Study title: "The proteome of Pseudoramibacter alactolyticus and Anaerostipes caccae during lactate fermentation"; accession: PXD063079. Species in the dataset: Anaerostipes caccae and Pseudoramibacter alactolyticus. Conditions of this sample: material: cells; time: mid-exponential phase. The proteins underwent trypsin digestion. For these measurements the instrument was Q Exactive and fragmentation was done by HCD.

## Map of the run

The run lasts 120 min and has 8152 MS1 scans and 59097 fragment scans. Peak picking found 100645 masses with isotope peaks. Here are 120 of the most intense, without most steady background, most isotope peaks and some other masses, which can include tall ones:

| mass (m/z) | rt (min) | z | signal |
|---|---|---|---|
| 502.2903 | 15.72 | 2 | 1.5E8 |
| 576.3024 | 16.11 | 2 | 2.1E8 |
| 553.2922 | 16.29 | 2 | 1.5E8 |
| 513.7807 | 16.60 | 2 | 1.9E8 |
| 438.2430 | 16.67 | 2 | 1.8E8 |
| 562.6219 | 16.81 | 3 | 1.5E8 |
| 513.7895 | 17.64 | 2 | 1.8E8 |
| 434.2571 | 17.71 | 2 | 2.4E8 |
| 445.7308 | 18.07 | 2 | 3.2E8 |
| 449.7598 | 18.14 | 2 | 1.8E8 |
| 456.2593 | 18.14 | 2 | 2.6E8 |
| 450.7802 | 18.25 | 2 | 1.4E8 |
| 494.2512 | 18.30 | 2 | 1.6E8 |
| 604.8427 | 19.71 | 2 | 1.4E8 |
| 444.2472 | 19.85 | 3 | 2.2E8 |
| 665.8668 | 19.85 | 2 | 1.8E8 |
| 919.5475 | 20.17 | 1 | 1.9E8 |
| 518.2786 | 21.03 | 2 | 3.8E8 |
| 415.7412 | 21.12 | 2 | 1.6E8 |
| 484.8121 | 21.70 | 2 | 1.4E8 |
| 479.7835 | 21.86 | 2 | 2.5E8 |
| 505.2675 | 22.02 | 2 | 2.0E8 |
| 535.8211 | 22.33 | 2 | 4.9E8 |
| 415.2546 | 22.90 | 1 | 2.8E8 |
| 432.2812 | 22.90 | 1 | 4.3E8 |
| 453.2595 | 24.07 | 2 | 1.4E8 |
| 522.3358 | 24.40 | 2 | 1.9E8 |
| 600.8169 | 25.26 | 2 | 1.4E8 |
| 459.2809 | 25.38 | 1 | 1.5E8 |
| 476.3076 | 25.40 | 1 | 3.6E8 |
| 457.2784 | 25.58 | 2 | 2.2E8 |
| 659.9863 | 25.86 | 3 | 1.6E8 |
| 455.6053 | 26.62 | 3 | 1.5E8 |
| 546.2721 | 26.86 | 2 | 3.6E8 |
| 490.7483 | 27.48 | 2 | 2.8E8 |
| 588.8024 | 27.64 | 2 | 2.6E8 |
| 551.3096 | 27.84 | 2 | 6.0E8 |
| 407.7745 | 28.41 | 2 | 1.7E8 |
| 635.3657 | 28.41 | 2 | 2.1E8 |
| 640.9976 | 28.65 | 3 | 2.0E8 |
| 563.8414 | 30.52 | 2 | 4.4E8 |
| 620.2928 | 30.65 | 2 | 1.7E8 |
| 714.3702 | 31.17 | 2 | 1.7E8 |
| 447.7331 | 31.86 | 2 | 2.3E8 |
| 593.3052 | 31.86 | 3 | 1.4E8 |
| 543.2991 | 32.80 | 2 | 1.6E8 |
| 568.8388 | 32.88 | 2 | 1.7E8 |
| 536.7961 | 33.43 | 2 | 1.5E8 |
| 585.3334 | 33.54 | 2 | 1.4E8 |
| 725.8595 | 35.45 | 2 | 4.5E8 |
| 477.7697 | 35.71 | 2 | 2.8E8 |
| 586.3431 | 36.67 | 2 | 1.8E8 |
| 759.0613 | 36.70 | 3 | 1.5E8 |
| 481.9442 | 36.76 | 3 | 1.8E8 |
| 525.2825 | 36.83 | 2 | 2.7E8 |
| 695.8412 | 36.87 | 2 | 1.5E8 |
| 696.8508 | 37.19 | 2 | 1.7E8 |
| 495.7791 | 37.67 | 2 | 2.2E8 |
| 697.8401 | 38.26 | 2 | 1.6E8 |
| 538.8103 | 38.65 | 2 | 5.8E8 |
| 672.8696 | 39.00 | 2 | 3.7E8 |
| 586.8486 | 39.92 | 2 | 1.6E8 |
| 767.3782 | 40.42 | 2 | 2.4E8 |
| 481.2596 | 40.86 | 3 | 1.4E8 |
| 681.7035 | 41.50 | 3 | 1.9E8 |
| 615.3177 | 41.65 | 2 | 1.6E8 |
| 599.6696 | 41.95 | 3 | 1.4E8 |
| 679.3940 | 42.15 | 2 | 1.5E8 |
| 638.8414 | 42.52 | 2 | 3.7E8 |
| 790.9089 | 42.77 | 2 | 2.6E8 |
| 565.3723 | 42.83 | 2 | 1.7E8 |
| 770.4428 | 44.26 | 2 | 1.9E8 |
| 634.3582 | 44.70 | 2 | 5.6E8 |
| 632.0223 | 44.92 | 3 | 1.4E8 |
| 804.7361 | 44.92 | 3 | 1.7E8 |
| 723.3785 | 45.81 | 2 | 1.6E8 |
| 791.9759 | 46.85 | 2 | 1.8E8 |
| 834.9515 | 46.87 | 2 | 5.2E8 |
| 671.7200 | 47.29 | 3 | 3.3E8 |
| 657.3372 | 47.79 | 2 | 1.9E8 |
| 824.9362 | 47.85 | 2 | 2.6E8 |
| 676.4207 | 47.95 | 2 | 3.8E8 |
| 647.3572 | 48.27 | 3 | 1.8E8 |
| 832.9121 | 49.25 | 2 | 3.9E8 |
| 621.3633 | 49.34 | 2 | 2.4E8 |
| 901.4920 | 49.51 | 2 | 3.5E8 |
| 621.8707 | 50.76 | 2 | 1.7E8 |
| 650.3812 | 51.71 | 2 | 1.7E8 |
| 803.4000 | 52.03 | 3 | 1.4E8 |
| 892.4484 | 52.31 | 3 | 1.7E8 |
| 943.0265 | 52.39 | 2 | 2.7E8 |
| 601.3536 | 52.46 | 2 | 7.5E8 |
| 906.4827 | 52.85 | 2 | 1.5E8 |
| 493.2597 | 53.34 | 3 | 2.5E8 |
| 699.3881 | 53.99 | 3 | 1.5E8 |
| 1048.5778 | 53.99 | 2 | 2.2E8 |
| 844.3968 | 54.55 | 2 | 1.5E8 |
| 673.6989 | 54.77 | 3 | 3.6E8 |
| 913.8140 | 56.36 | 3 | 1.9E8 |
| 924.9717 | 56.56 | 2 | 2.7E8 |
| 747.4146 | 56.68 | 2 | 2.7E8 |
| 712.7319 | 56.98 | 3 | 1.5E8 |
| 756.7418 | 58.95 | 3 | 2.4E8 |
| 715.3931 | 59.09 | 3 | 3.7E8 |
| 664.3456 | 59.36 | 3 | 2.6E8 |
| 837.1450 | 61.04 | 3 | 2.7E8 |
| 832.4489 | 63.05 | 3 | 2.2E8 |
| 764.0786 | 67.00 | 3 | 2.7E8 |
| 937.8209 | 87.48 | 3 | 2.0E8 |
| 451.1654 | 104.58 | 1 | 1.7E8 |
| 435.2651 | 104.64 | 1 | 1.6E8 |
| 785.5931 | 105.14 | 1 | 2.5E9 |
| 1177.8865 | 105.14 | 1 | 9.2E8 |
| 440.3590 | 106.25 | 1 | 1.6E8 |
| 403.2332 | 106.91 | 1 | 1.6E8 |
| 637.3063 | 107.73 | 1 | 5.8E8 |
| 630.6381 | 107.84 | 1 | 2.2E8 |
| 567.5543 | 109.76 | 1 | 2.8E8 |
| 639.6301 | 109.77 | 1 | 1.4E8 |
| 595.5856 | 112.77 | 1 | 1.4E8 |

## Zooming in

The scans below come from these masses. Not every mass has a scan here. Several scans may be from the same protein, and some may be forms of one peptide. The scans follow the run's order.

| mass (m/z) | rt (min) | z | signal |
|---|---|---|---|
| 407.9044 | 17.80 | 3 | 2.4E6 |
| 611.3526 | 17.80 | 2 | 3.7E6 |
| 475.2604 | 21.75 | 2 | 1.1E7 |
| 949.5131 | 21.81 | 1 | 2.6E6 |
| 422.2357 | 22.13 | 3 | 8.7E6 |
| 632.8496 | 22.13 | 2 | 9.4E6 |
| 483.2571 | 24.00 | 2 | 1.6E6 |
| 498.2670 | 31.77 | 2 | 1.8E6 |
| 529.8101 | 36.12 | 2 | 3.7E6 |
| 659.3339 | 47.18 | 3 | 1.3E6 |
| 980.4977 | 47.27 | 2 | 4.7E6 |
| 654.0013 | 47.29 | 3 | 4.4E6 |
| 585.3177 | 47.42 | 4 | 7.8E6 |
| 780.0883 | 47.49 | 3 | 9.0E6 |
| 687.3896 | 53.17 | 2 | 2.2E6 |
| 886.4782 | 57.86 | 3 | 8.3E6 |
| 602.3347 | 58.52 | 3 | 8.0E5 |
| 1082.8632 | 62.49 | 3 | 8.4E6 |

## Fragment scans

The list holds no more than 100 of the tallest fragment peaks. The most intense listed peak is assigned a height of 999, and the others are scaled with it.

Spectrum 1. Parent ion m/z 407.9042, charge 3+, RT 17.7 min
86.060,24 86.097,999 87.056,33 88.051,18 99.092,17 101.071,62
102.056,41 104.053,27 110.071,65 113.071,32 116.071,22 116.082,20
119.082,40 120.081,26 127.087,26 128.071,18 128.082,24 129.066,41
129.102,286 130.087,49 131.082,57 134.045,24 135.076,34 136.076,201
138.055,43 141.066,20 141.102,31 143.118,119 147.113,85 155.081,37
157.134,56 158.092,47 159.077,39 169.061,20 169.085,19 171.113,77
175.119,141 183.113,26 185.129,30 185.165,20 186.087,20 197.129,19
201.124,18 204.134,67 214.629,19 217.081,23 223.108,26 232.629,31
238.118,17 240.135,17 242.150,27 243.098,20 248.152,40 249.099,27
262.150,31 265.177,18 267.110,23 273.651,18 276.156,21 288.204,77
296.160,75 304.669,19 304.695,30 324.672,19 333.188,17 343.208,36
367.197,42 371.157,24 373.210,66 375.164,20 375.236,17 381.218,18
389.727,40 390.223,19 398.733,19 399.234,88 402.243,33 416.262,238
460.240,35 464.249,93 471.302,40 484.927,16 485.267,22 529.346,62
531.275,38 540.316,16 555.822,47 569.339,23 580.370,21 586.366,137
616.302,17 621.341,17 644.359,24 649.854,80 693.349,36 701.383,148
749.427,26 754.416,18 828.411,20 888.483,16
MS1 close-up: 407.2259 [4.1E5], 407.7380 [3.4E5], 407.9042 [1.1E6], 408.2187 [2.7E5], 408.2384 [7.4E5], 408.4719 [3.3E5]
Peak labels: 175.119: y1+ +R, 288.204: y2+ +L, 416.262: y3+ +Q, 529.346: y4+ +L, 265.177: y4++, 586.366: y5+ +G, 749.427: y6+ +Y, 129.102: b2++ +KK, 158.092: y1-NH3+, 399.234: y3-NH3+, 569.339: y5-NH3+, 143.118: int GL-CO, 171.113: int GL, 217.081: int SE, 242.150: int LQ, 86.097: immonium L/I, 101.071: immonium Q, 102.056: immonium E, 136.076: immonium Y
Peptide call: KKSEYGLQLR [0.99]

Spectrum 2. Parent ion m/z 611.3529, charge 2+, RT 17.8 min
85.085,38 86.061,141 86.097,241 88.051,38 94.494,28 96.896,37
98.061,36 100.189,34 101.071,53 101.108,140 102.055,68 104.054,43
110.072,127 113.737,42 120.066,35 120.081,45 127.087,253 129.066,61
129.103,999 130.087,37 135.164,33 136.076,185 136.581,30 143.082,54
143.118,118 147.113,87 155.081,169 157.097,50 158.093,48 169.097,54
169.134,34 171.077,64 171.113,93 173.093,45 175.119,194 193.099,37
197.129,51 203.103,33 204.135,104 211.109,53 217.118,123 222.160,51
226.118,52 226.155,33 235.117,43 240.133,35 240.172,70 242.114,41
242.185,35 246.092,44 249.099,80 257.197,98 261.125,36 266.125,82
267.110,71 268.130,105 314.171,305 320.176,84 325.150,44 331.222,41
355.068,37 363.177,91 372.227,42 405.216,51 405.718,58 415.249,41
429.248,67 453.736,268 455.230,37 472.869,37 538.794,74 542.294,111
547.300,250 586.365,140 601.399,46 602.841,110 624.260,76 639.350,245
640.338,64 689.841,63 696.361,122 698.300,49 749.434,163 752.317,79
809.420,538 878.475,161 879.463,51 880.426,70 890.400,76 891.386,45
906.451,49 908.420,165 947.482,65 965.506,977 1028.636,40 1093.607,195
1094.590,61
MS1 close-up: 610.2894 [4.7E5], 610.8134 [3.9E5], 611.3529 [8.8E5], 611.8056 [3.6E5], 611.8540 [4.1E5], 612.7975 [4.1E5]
The same neutral mass as scan 1, at another charge and at about the same time. The peaks in common include that scan's y1+, y5+ and y6+.
Peak labels: 175.119: y1+ +R, 586.365: y5+, 749.434: y6+ +Y, 878.475: y7+ +E, 965.506: y8+ +S, 1093.607: y9+ +K, 547.300: y9++, 257.197: b2+ +KK, 158.093: y1-NH3+, 947.482: y8-H2O+, 538.794: y9-NH3++, 240.172: b2-NH3+, 101.108: a1+, 602.841: prec-NH3++, 86.097: immonium L/I, 101.071: immonium Q, 102.055: immonium E, 136.076: immonium Y
Peptide call: KKSEYGLQLR [0.99]

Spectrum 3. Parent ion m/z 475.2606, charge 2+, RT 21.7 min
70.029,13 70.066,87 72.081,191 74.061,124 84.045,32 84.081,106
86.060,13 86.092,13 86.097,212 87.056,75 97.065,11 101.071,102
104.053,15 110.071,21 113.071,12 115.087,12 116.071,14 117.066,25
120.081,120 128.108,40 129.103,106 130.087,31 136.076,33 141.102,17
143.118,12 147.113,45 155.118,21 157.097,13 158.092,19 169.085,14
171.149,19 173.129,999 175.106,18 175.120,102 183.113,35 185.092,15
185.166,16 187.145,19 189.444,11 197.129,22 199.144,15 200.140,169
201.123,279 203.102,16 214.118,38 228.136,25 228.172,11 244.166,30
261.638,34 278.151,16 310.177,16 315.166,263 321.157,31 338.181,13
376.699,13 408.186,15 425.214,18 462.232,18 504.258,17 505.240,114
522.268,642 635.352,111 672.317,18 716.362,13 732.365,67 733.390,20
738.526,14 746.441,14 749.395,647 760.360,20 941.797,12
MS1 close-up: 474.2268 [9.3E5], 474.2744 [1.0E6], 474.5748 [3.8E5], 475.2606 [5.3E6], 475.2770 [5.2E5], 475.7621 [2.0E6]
Peak labels: 175.120: y1+ +R, 338.181: y2+ +Y, 425.214: y3+ +S, 522.268: y4+ +P, 261.638: y4++, 635.352: y5+ +I, 749.395: y6+ +N, 201.123: b2+ +TV, 315.166: b3+ +N, 158.092: y1-NH3+, 321.157: y2-NH3+, 408.186: y3-NH3+, 504.258: y4-H2O+, 505.240: y4-NH3+, 732.365: y6-NH3+, 183.113: b2-H2O+, 74.061: a1+, 173.129: a2+, 157.097: int PS-CO, 185.092: int PS, 200.140: int NI-CO, 214.118: int VN, 228.136: int NI, 70.066: immonium P, 72.081: immonium V, 86.097: immonium L/I, 87.056: immonium N, 136.076: immonium Y
Peptide call: TVNIPSYR [0.99]

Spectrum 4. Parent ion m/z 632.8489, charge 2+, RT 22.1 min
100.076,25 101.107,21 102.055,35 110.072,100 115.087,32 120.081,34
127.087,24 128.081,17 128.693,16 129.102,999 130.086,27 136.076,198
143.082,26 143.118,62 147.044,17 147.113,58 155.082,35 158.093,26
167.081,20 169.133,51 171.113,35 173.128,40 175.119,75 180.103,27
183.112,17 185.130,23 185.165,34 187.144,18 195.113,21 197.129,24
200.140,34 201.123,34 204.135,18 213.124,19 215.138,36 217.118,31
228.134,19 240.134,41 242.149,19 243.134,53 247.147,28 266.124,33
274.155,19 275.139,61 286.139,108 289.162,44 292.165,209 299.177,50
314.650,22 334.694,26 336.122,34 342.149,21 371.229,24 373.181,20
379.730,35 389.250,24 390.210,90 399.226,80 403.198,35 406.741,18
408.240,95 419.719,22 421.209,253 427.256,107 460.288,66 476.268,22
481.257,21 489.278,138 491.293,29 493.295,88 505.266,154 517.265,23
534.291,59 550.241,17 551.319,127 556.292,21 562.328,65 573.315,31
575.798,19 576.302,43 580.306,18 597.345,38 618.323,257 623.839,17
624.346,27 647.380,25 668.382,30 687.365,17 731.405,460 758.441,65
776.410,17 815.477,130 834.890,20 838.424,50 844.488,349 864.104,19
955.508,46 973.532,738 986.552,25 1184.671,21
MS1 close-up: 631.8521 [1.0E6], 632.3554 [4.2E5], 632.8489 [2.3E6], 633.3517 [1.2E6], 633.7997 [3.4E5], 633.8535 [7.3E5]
Peak labels: 175.119: y1+ +R, 289.162: y3+ +GG, 390.210: y4+ +T, 489.278: y5+ +V, 618.323: y6+ +E, 731.405: y7+ +L, 844.488: y8+ +I, 973.532: y9+ +E, 551.319: y10++ +K, 292.165: b2+ +YK, 421.209: b3+ +E, 534.291: b4+ +I, 647.380: b5+ +L, 158.093: y1-NH3+, 373.181: y4-NH3+, 274.155: b2-H2O+, 275.139: b2-NH3+, 403.198: b3-H2O+, 517.265: b4-NH3+, 623.839: prec-H2O++, 173.128: int VT-CO, 183.112: int VT-H2O, 201.123: int VT, 215.138: int EI-CO, 243.134: int EI, 371.229: int KEI, 101.107: immonium K, 102.055: immonium E, 136.076: immonium Y
Peptide call: YKEILEVTGGR [0.99]

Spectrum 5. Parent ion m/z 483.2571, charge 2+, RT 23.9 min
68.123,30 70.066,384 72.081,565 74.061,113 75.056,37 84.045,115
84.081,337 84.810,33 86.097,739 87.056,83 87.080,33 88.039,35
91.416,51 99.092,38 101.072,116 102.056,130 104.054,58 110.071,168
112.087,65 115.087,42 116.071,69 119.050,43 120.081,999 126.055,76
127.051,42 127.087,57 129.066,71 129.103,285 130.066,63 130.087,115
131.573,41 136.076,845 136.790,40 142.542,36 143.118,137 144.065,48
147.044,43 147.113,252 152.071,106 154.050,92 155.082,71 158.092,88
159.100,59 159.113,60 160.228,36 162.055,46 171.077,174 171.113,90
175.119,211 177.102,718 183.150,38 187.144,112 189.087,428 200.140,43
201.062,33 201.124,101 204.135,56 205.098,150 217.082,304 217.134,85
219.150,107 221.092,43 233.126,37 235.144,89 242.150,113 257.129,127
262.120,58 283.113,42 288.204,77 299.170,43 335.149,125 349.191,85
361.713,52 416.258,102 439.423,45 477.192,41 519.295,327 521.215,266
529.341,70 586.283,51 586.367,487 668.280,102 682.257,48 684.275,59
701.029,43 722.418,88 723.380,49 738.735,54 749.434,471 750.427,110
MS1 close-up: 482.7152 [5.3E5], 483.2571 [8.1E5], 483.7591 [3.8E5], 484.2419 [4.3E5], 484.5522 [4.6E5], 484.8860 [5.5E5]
Relative to scan 1, the neutral mass is about 256.19 Da lighter. Shared peaks include scan 1's y1+, y2+, y3+, y4+, y5+ and y6+.
Peak labels: 175.119: y1+ +R, 288.204: y2+ +L, 416.258: y3+ +Q, 529.341: y4+ +L, 586.367: y5+ +G, 749.434: y6+ +Y, 217.082: b2+ +SE, 158.092: y1-NH3+, 189.087: a2+, 299.170: int GLQ, 84.045: immonium E-H2O, 86.097: immonium L/I, 101.072: immonium Q, 102.056: immonium E, 112.087: immonium R-NH3, 136.076: immonium Y
Peptide call: SEYGLQLR [0.99]

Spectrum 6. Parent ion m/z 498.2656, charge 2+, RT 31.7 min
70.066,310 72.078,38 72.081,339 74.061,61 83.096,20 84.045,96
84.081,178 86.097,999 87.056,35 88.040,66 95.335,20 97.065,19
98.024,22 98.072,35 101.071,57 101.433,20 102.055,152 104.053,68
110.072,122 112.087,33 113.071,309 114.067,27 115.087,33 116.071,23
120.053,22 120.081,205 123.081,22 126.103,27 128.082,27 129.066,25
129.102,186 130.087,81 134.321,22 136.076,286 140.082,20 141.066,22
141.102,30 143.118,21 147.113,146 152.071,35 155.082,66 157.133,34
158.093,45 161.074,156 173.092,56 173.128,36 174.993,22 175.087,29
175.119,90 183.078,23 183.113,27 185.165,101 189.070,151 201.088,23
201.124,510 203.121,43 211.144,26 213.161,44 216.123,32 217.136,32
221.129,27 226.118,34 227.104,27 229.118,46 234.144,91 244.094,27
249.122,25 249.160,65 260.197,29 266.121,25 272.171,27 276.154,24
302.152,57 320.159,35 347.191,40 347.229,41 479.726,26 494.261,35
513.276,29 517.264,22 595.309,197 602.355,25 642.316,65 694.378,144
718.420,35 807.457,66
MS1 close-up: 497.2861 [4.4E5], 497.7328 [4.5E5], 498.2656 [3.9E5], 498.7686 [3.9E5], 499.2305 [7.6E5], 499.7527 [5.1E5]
Peak labels: 147.113: y1+ +K, 276.154: y2+ +E, 347.191: y3+ +A, 494.261: y4+ +F, 595.309: y5+ +T, 694.378: y6+ +V, 807.457: y7+ +L, 189.070: b2+ +GM, 302.152: b3+ +L, 129.102: y1-H2O+, 130.087: y1-NH3+, 161.074: a2+, 320.159: int TFA, 72.081: immonium V, 74.061: immonium T, 84.045: immonium E-H2O, 84.081: immonium K-NH3, 86.097: immonium L/I, 102.055: immonium E, 104.053: immonium M, 120.081: immonium F
Peptide call: GMLVTFAEK [0.99]

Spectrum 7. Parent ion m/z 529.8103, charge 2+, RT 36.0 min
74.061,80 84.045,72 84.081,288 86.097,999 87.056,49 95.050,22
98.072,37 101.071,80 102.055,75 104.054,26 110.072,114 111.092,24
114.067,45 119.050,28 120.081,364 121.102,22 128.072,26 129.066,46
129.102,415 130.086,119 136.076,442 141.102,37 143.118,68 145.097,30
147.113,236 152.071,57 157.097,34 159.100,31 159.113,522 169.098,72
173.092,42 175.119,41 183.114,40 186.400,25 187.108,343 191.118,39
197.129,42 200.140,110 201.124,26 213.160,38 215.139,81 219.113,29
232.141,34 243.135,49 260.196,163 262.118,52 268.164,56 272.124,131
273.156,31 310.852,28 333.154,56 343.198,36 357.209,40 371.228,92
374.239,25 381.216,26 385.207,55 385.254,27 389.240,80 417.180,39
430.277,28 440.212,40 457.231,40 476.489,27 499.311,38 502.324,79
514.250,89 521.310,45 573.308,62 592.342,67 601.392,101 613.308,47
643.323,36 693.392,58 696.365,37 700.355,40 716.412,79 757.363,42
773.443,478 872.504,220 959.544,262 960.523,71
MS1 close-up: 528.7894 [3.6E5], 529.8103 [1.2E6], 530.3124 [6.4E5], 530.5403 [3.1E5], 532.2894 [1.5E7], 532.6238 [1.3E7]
Peak labels: 147.113: y1+ +K, 260.196: y2+ +I, 389.240: y3+ +E, 502.324: y4+ +I, 601.392: y5+ +V, 716.412: y6+ +D, 773.443: y7+ +G, 872.504: y8+ +V, 959.544: y9+ +S, 187.108: b2+ +VS, 343.198: b4+ +VG, 129.102: y1-H2O+, 130.086: y1-NH3+, 371.228: y3-H2O+, 169.098: b2-H2O+, 268.164: b3-H2O+, 440.212: b5-H2O+, 159.113: a2+, 157.097: int VG, 213.160: int VI, 215.139: int IE-CO, 243.135: int IE, 272.124: int VGD, 385.207: int GDVI, 457.231: int DVIE, 84.045: immonium E-H2O, 84.081: immonium K-NH3, 86.097: immonium L/I, 102.055: immonium E
Peptide call: VSVGDVIEIK [0.99]

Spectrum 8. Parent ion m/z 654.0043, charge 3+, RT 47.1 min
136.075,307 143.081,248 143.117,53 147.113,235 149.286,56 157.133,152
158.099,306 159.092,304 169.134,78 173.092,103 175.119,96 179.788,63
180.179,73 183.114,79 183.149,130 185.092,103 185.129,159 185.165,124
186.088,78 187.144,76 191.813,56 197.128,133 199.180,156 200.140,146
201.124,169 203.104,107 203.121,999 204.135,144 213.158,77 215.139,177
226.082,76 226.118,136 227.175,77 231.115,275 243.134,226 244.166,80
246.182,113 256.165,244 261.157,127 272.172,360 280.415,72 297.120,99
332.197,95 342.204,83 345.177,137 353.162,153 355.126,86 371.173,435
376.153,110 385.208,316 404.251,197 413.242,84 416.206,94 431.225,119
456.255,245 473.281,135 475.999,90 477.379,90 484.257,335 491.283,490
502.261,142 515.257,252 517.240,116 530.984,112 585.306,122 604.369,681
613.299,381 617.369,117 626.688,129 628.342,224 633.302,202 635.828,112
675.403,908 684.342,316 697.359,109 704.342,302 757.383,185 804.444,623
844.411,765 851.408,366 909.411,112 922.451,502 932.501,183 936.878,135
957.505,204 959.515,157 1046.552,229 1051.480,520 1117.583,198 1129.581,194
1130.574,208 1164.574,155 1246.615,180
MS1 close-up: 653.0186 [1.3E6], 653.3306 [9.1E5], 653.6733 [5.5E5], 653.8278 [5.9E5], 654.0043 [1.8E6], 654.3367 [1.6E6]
Peak labels: 147.113: y1+ +K, 246.182: y2+ +V, 404.251: y4+ +GT, 491.283: y5+ +S, 604.369: y6+ +L, 675.403: y7+ +A, 804.444: y8+ +E, 932.501: y9+ +Q, 1046.552: y10+ +N, 1117.583: y11+ +A, 1246.615: y12+ +E, 231.115: b2+ +MV, 515.257: y10-NH3++, 203.121: a2+, 345.177: int SGTV, 353.162: int PSW-H2O, 371.173: int PSW, 484.257: int PSWL, 613.299: int PSWLE, 159.092: immonium W
Peptide call: MVPSWLEANQEALSGTVK [0.99]

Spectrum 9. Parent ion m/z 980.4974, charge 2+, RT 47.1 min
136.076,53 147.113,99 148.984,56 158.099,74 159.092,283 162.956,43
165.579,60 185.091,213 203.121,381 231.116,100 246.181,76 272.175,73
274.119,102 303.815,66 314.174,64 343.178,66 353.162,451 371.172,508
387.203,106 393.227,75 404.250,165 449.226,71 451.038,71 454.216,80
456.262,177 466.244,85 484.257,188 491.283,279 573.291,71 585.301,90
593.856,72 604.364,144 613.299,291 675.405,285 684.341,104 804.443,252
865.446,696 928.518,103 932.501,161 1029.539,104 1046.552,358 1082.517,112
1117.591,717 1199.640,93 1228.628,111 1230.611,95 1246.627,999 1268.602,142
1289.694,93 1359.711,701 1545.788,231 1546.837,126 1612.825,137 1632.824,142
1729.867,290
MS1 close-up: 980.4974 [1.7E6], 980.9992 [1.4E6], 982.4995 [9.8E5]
The same neutral mass as scan 8, in a different charge state and at about the same time. Recurring here: that scan's y5+, y6+, y7+, y8+, y9+, y10+, y11+ and y12+.
Peak labels: 147.113: y1+ +K, 246.181: y2+ +V, 404.250: y4+ +GT, 491.283: y5+ +S, 604.364: y6+ +L, 675.405: y7+ +A, 804.443: y8+ +E, 932.501: y9+ +Q, 1046.552: y10+ +N, 1117.591: y11+ +A, 1246.627: y12+ +E, 1359.711: y13+ +L, 1545.788: y14+ +W, 1632.824: y15+ +S, 1729.867: y16+ +P, 865.446: y16++, 231.116: b2+ +MV, 1228.628: y12-H2O+, 203.121: a2+, 185.091: int PS, 274.119: int SW, 353.162: int PSW-H2O, 371.172: int PSW, 387.203: int SWL, 484.257: int PSWL, 613.299: int PSWLE, 159.092: immonium W
Peptide call: MVPSWLEANQEALSGTVK [0.99]

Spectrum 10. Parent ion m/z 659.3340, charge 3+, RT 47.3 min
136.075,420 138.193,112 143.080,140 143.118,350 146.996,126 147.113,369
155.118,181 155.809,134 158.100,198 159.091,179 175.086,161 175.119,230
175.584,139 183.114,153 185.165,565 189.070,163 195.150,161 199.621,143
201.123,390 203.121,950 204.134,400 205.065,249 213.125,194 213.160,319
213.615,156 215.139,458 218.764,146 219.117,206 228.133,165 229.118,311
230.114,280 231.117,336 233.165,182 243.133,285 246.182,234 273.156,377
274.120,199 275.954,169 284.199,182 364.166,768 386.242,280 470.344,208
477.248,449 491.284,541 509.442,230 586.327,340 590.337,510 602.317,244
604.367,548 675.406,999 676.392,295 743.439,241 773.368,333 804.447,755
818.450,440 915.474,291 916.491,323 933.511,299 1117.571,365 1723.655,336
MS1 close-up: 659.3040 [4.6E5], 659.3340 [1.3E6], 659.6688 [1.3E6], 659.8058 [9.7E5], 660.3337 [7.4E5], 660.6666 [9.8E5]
Against scan 8, this peptide measures about 15.99 Da heavier. The peaks in common include that scan's y1+, y2+, y5+, y6+, y7+, y8+ and y11+.
Peak labels: 147.113: y1+ +K, 246.182: y2+ +V, 491.284: y5+ +SGT, 604.367: y6+ +L, 675.406: y7+ +A, 804.447: y8+ +E, 1117.571: y11+ +ANQ, 386.242: y4-H2O+, 915.474: y9-NH3+, 183.114: b2-CH4SO+, 219.117: a2+, 159.091: immonium W
Peptide call: M[+15.9949]VPSWLEANQEALSGTVK [0.75]; or MVPSW[+15.9949]LEANQEALSGTVK [0.10]
These differ only in where the modification sits.

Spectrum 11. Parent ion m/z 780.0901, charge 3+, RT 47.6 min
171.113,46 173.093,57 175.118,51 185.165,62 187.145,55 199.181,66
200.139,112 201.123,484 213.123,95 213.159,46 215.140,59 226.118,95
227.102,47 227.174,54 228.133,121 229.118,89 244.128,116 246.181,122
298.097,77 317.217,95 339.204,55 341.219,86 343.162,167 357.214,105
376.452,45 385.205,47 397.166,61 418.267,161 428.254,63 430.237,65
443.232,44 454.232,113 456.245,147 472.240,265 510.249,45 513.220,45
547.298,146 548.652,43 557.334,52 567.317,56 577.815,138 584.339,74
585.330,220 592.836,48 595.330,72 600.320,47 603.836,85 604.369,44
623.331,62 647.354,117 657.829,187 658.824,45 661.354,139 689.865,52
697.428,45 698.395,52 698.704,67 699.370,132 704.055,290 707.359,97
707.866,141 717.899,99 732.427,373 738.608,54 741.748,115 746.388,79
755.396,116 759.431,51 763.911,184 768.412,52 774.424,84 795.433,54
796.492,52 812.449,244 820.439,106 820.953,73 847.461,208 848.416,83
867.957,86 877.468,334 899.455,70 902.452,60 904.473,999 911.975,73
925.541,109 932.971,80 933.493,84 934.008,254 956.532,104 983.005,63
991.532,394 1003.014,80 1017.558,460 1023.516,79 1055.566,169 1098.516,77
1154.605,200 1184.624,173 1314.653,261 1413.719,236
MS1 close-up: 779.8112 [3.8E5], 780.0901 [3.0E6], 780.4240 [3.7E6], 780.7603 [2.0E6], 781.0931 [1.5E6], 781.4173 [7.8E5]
Peak labels: 246.181: y2+ +VK, 317.217: y3+ +A, 418.267: y4+ +T, 604.369: y6+ +SV, 732.427: y8+ +GA, 229.118: b2+ +DI, 357.214: b3+ +K, 472.240: b4+ +D, 585.330: b5+ +I, 699.370: b6+ +N, 812.449: b7+ +I, 925.541: b8+ +I, 1184.624: b10+ +VC[+57.0215], 661.354: b11++ +H, 717.899: b12++ +L, 746.388: b13++ +G, 867.957: y17-H2O++, 339.204: b3-H2O+, 454.232: b4-H2O+, 567.317: b5-H2O+, 795.433: b7-NH3+, 902.452: b17-NH3++, 201.123: a2+, 557.334: a5+, 341.219: int INI, 343.162: int DIN, 397.166: int VC[+57.0215]H, 456.245: int DINI, 510.249: int IVC[+57.0215]H
Peptide call: DIKDINIIVC[+57.0215]HLGNGASVTAVK picked at isotope +1 [0.90]

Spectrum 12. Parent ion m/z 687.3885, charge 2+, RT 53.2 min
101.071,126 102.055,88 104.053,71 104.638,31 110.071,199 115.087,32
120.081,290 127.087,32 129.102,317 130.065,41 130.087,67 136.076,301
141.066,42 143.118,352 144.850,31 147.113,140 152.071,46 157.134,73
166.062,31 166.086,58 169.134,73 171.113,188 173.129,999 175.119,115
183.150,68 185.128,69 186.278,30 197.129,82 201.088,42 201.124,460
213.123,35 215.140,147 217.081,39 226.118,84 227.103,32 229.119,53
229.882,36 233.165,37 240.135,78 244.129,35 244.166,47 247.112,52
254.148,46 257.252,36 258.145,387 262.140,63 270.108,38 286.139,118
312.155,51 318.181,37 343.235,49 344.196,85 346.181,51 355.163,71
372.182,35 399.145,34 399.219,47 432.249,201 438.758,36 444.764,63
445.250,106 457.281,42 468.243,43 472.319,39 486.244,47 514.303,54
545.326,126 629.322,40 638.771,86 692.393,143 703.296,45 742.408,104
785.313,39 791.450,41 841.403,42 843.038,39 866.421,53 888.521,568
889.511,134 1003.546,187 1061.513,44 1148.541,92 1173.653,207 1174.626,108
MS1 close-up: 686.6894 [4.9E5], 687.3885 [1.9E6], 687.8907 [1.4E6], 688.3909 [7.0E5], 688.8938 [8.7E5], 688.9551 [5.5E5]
Peak labels: 147.113: y1+ +K, 262.140: y2+ +D, 432.249: y4+ +GI, 545.326: y5+ +L, 692.393: y6+ +F, 888.521: y8+ +PV, 444.764: y8++, 1003.546: y9+ +D, 1173.653: y11+ +GL, 201.124: b2+ +SL, 258.145: b3+ +G, 129.102: y1-H2O+, 130.087: y1-NH3+, 244.129: y2-H2O+, 240.135: b3-H2O+, 468.243: b5-H2O+, 173.129: a2+, 143.118: int LG-CO, 169.134: int PV-CO, 171.113: int LG, 197.129: int PV, 229.119: int LD, 286.139: int GLD, 312.155: int DPV, 318.181: int FLG, 344.196: int PVF, 457.281: int PVFL, 514.303: int PVFLG, 120.081: immonium F
Peptide call: SLGLDPVFLGIDK [0.99]

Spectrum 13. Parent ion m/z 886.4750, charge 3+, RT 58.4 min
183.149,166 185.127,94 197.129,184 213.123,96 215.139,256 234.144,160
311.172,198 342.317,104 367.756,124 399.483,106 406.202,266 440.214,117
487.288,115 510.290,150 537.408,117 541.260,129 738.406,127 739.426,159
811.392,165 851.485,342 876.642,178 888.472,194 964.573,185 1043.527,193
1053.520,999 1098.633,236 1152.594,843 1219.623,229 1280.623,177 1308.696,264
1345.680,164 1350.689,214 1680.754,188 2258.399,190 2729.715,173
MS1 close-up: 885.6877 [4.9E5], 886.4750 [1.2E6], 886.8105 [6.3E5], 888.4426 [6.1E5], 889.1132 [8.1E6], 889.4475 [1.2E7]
Peak labels: 234.144: y2+ +SK, 510.290: y4+ +LY, 738.406: y6+ +VE, 851.485: y7+ +I, 964.573: y8+ +L, 1308.696: y11+ +NET, 1053.520: b9+, 1152.594: b10+ +V, 311.172: y5-H2O++, 215.139: a2+, 197.129: int VP, 440.214: int PVNE, 541.260: int PVNET
Peptide call: ELPAREEIDVPVNETLIVELYSK picked at isotope +1 [0.90]

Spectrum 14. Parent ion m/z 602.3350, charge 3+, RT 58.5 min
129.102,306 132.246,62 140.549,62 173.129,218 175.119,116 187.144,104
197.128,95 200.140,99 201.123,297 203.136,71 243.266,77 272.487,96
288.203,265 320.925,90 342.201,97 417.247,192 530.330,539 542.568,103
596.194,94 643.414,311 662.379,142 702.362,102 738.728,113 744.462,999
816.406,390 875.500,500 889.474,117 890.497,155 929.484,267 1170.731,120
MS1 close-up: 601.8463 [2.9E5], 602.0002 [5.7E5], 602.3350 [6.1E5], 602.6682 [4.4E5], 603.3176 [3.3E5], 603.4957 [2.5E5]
Peak labels: 175.119: y1+ +R, 288.203: y2+ +L, 417.247: y3+ +E, 530.330: y4+ +L, 643.414: y5+ +L, 744.462: y6+ +T, 875.500: y7+ +M, 702.362: b7+, 816.406: b8+ +N, 929.484: b9+ +L
Peptide call: MKGQTGVNLMTLLELR picked at isotope +1 [0.98]

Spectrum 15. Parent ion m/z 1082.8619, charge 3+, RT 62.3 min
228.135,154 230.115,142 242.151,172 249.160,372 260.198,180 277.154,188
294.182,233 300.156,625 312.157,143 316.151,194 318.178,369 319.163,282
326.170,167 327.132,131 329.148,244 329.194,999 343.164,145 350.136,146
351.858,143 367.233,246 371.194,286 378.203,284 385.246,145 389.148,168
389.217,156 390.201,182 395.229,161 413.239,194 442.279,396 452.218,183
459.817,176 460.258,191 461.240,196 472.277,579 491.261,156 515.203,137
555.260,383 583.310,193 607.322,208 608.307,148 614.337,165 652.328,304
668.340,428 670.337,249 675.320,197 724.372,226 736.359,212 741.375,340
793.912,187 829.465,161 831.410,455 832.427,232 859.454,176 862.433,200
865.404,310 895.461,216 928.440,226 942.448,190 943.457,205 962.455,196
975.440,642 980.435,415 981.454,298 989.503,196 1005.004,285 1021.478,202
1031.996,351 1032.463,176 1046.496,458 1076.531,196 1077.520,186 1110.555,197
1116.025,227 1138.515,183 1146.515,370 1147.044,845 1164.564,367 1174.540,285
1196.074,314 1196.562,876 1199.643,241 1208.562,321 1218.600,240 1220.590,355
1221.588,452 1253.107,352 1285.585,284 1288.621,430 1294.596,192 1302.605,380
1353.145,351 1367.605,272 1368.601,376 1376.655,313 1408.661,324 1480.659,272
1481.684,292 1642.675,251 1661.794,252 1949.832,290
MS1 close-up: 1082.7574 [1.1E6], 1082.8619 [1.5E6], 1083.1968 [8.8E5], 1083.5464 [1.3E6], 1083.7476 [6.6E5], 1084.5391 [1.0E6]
Peak labels: no assignments
Peptide call: unidentified

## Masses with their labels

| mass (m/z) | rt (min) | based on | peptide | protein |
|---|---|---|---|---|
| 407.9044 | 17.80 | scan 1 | KKSEYGLQLR | rpsD |
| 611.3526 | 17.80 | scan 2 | KKSEYGLQLR | rpsD |
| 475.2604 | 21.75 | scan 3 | TVNIPSYR | rpsD |
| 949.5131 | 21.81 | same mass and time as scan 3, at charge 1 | TVNIPSYR | rpsD |
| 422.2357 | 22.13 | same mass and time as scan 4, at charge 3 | YKEILEVTGGR | rpsD |
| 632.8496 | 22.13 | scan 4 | YKEILEVTGGR | rpsD |
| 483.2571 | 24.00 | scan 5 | SEYGLQLR | rpsD |
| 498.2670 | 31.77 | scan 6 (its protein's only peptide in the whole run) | GMLVTFAEK | PTS system glucitol/sorbitol-specific IIA component (B0MJH7) (rests on one peptide) |
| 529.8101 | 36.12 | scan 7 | VSVGDVIEIK | rpsD |
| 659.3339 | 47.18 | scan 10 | M[+15.9949]VPSWLEANQEALSGTVK (site uncertain) | rpsD |
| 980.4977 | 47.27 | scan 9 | MVPSWLEANQEALSGTVK | rpsD |
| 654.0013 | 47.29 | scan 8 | MVPSWLEANQEALSGTVK | rpsD |
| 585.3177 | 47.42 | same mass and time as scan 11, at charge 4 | DIKDINIIVC[+57.0215]HLGNGASVTAVK picked at isotope +1 | ackA |
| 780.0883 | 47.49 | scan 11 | DIKDINIIVC[+57.0215]HLGNGASVTAVK picked at isotope +1 | ackA |
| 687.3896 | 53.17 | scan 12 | SLGLDPVFLGIDK | rpsD |
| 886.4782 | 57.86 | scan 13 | ELPAREEIDVPVNETLIVELYSK picked at isotope +1 | rpsD |
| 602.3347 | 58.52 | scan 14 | MKGQTGVNLMTLLELR picked at isotope +1 | rpsD |
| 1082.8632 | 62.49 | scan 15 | unknown | - |

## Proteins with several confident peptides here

- Scans 1, 2, 3, 4, 5, 7, 8, 9, 10, 12, 13 and 14: 9 peptides of Small ribosomal subunit protein uS4 (rpsD, B0MGW3, Anaerostipes caccae). These scans cover residues 14-26, 38-47, 73-88, 120-137 and 146-197 of its 197 residues.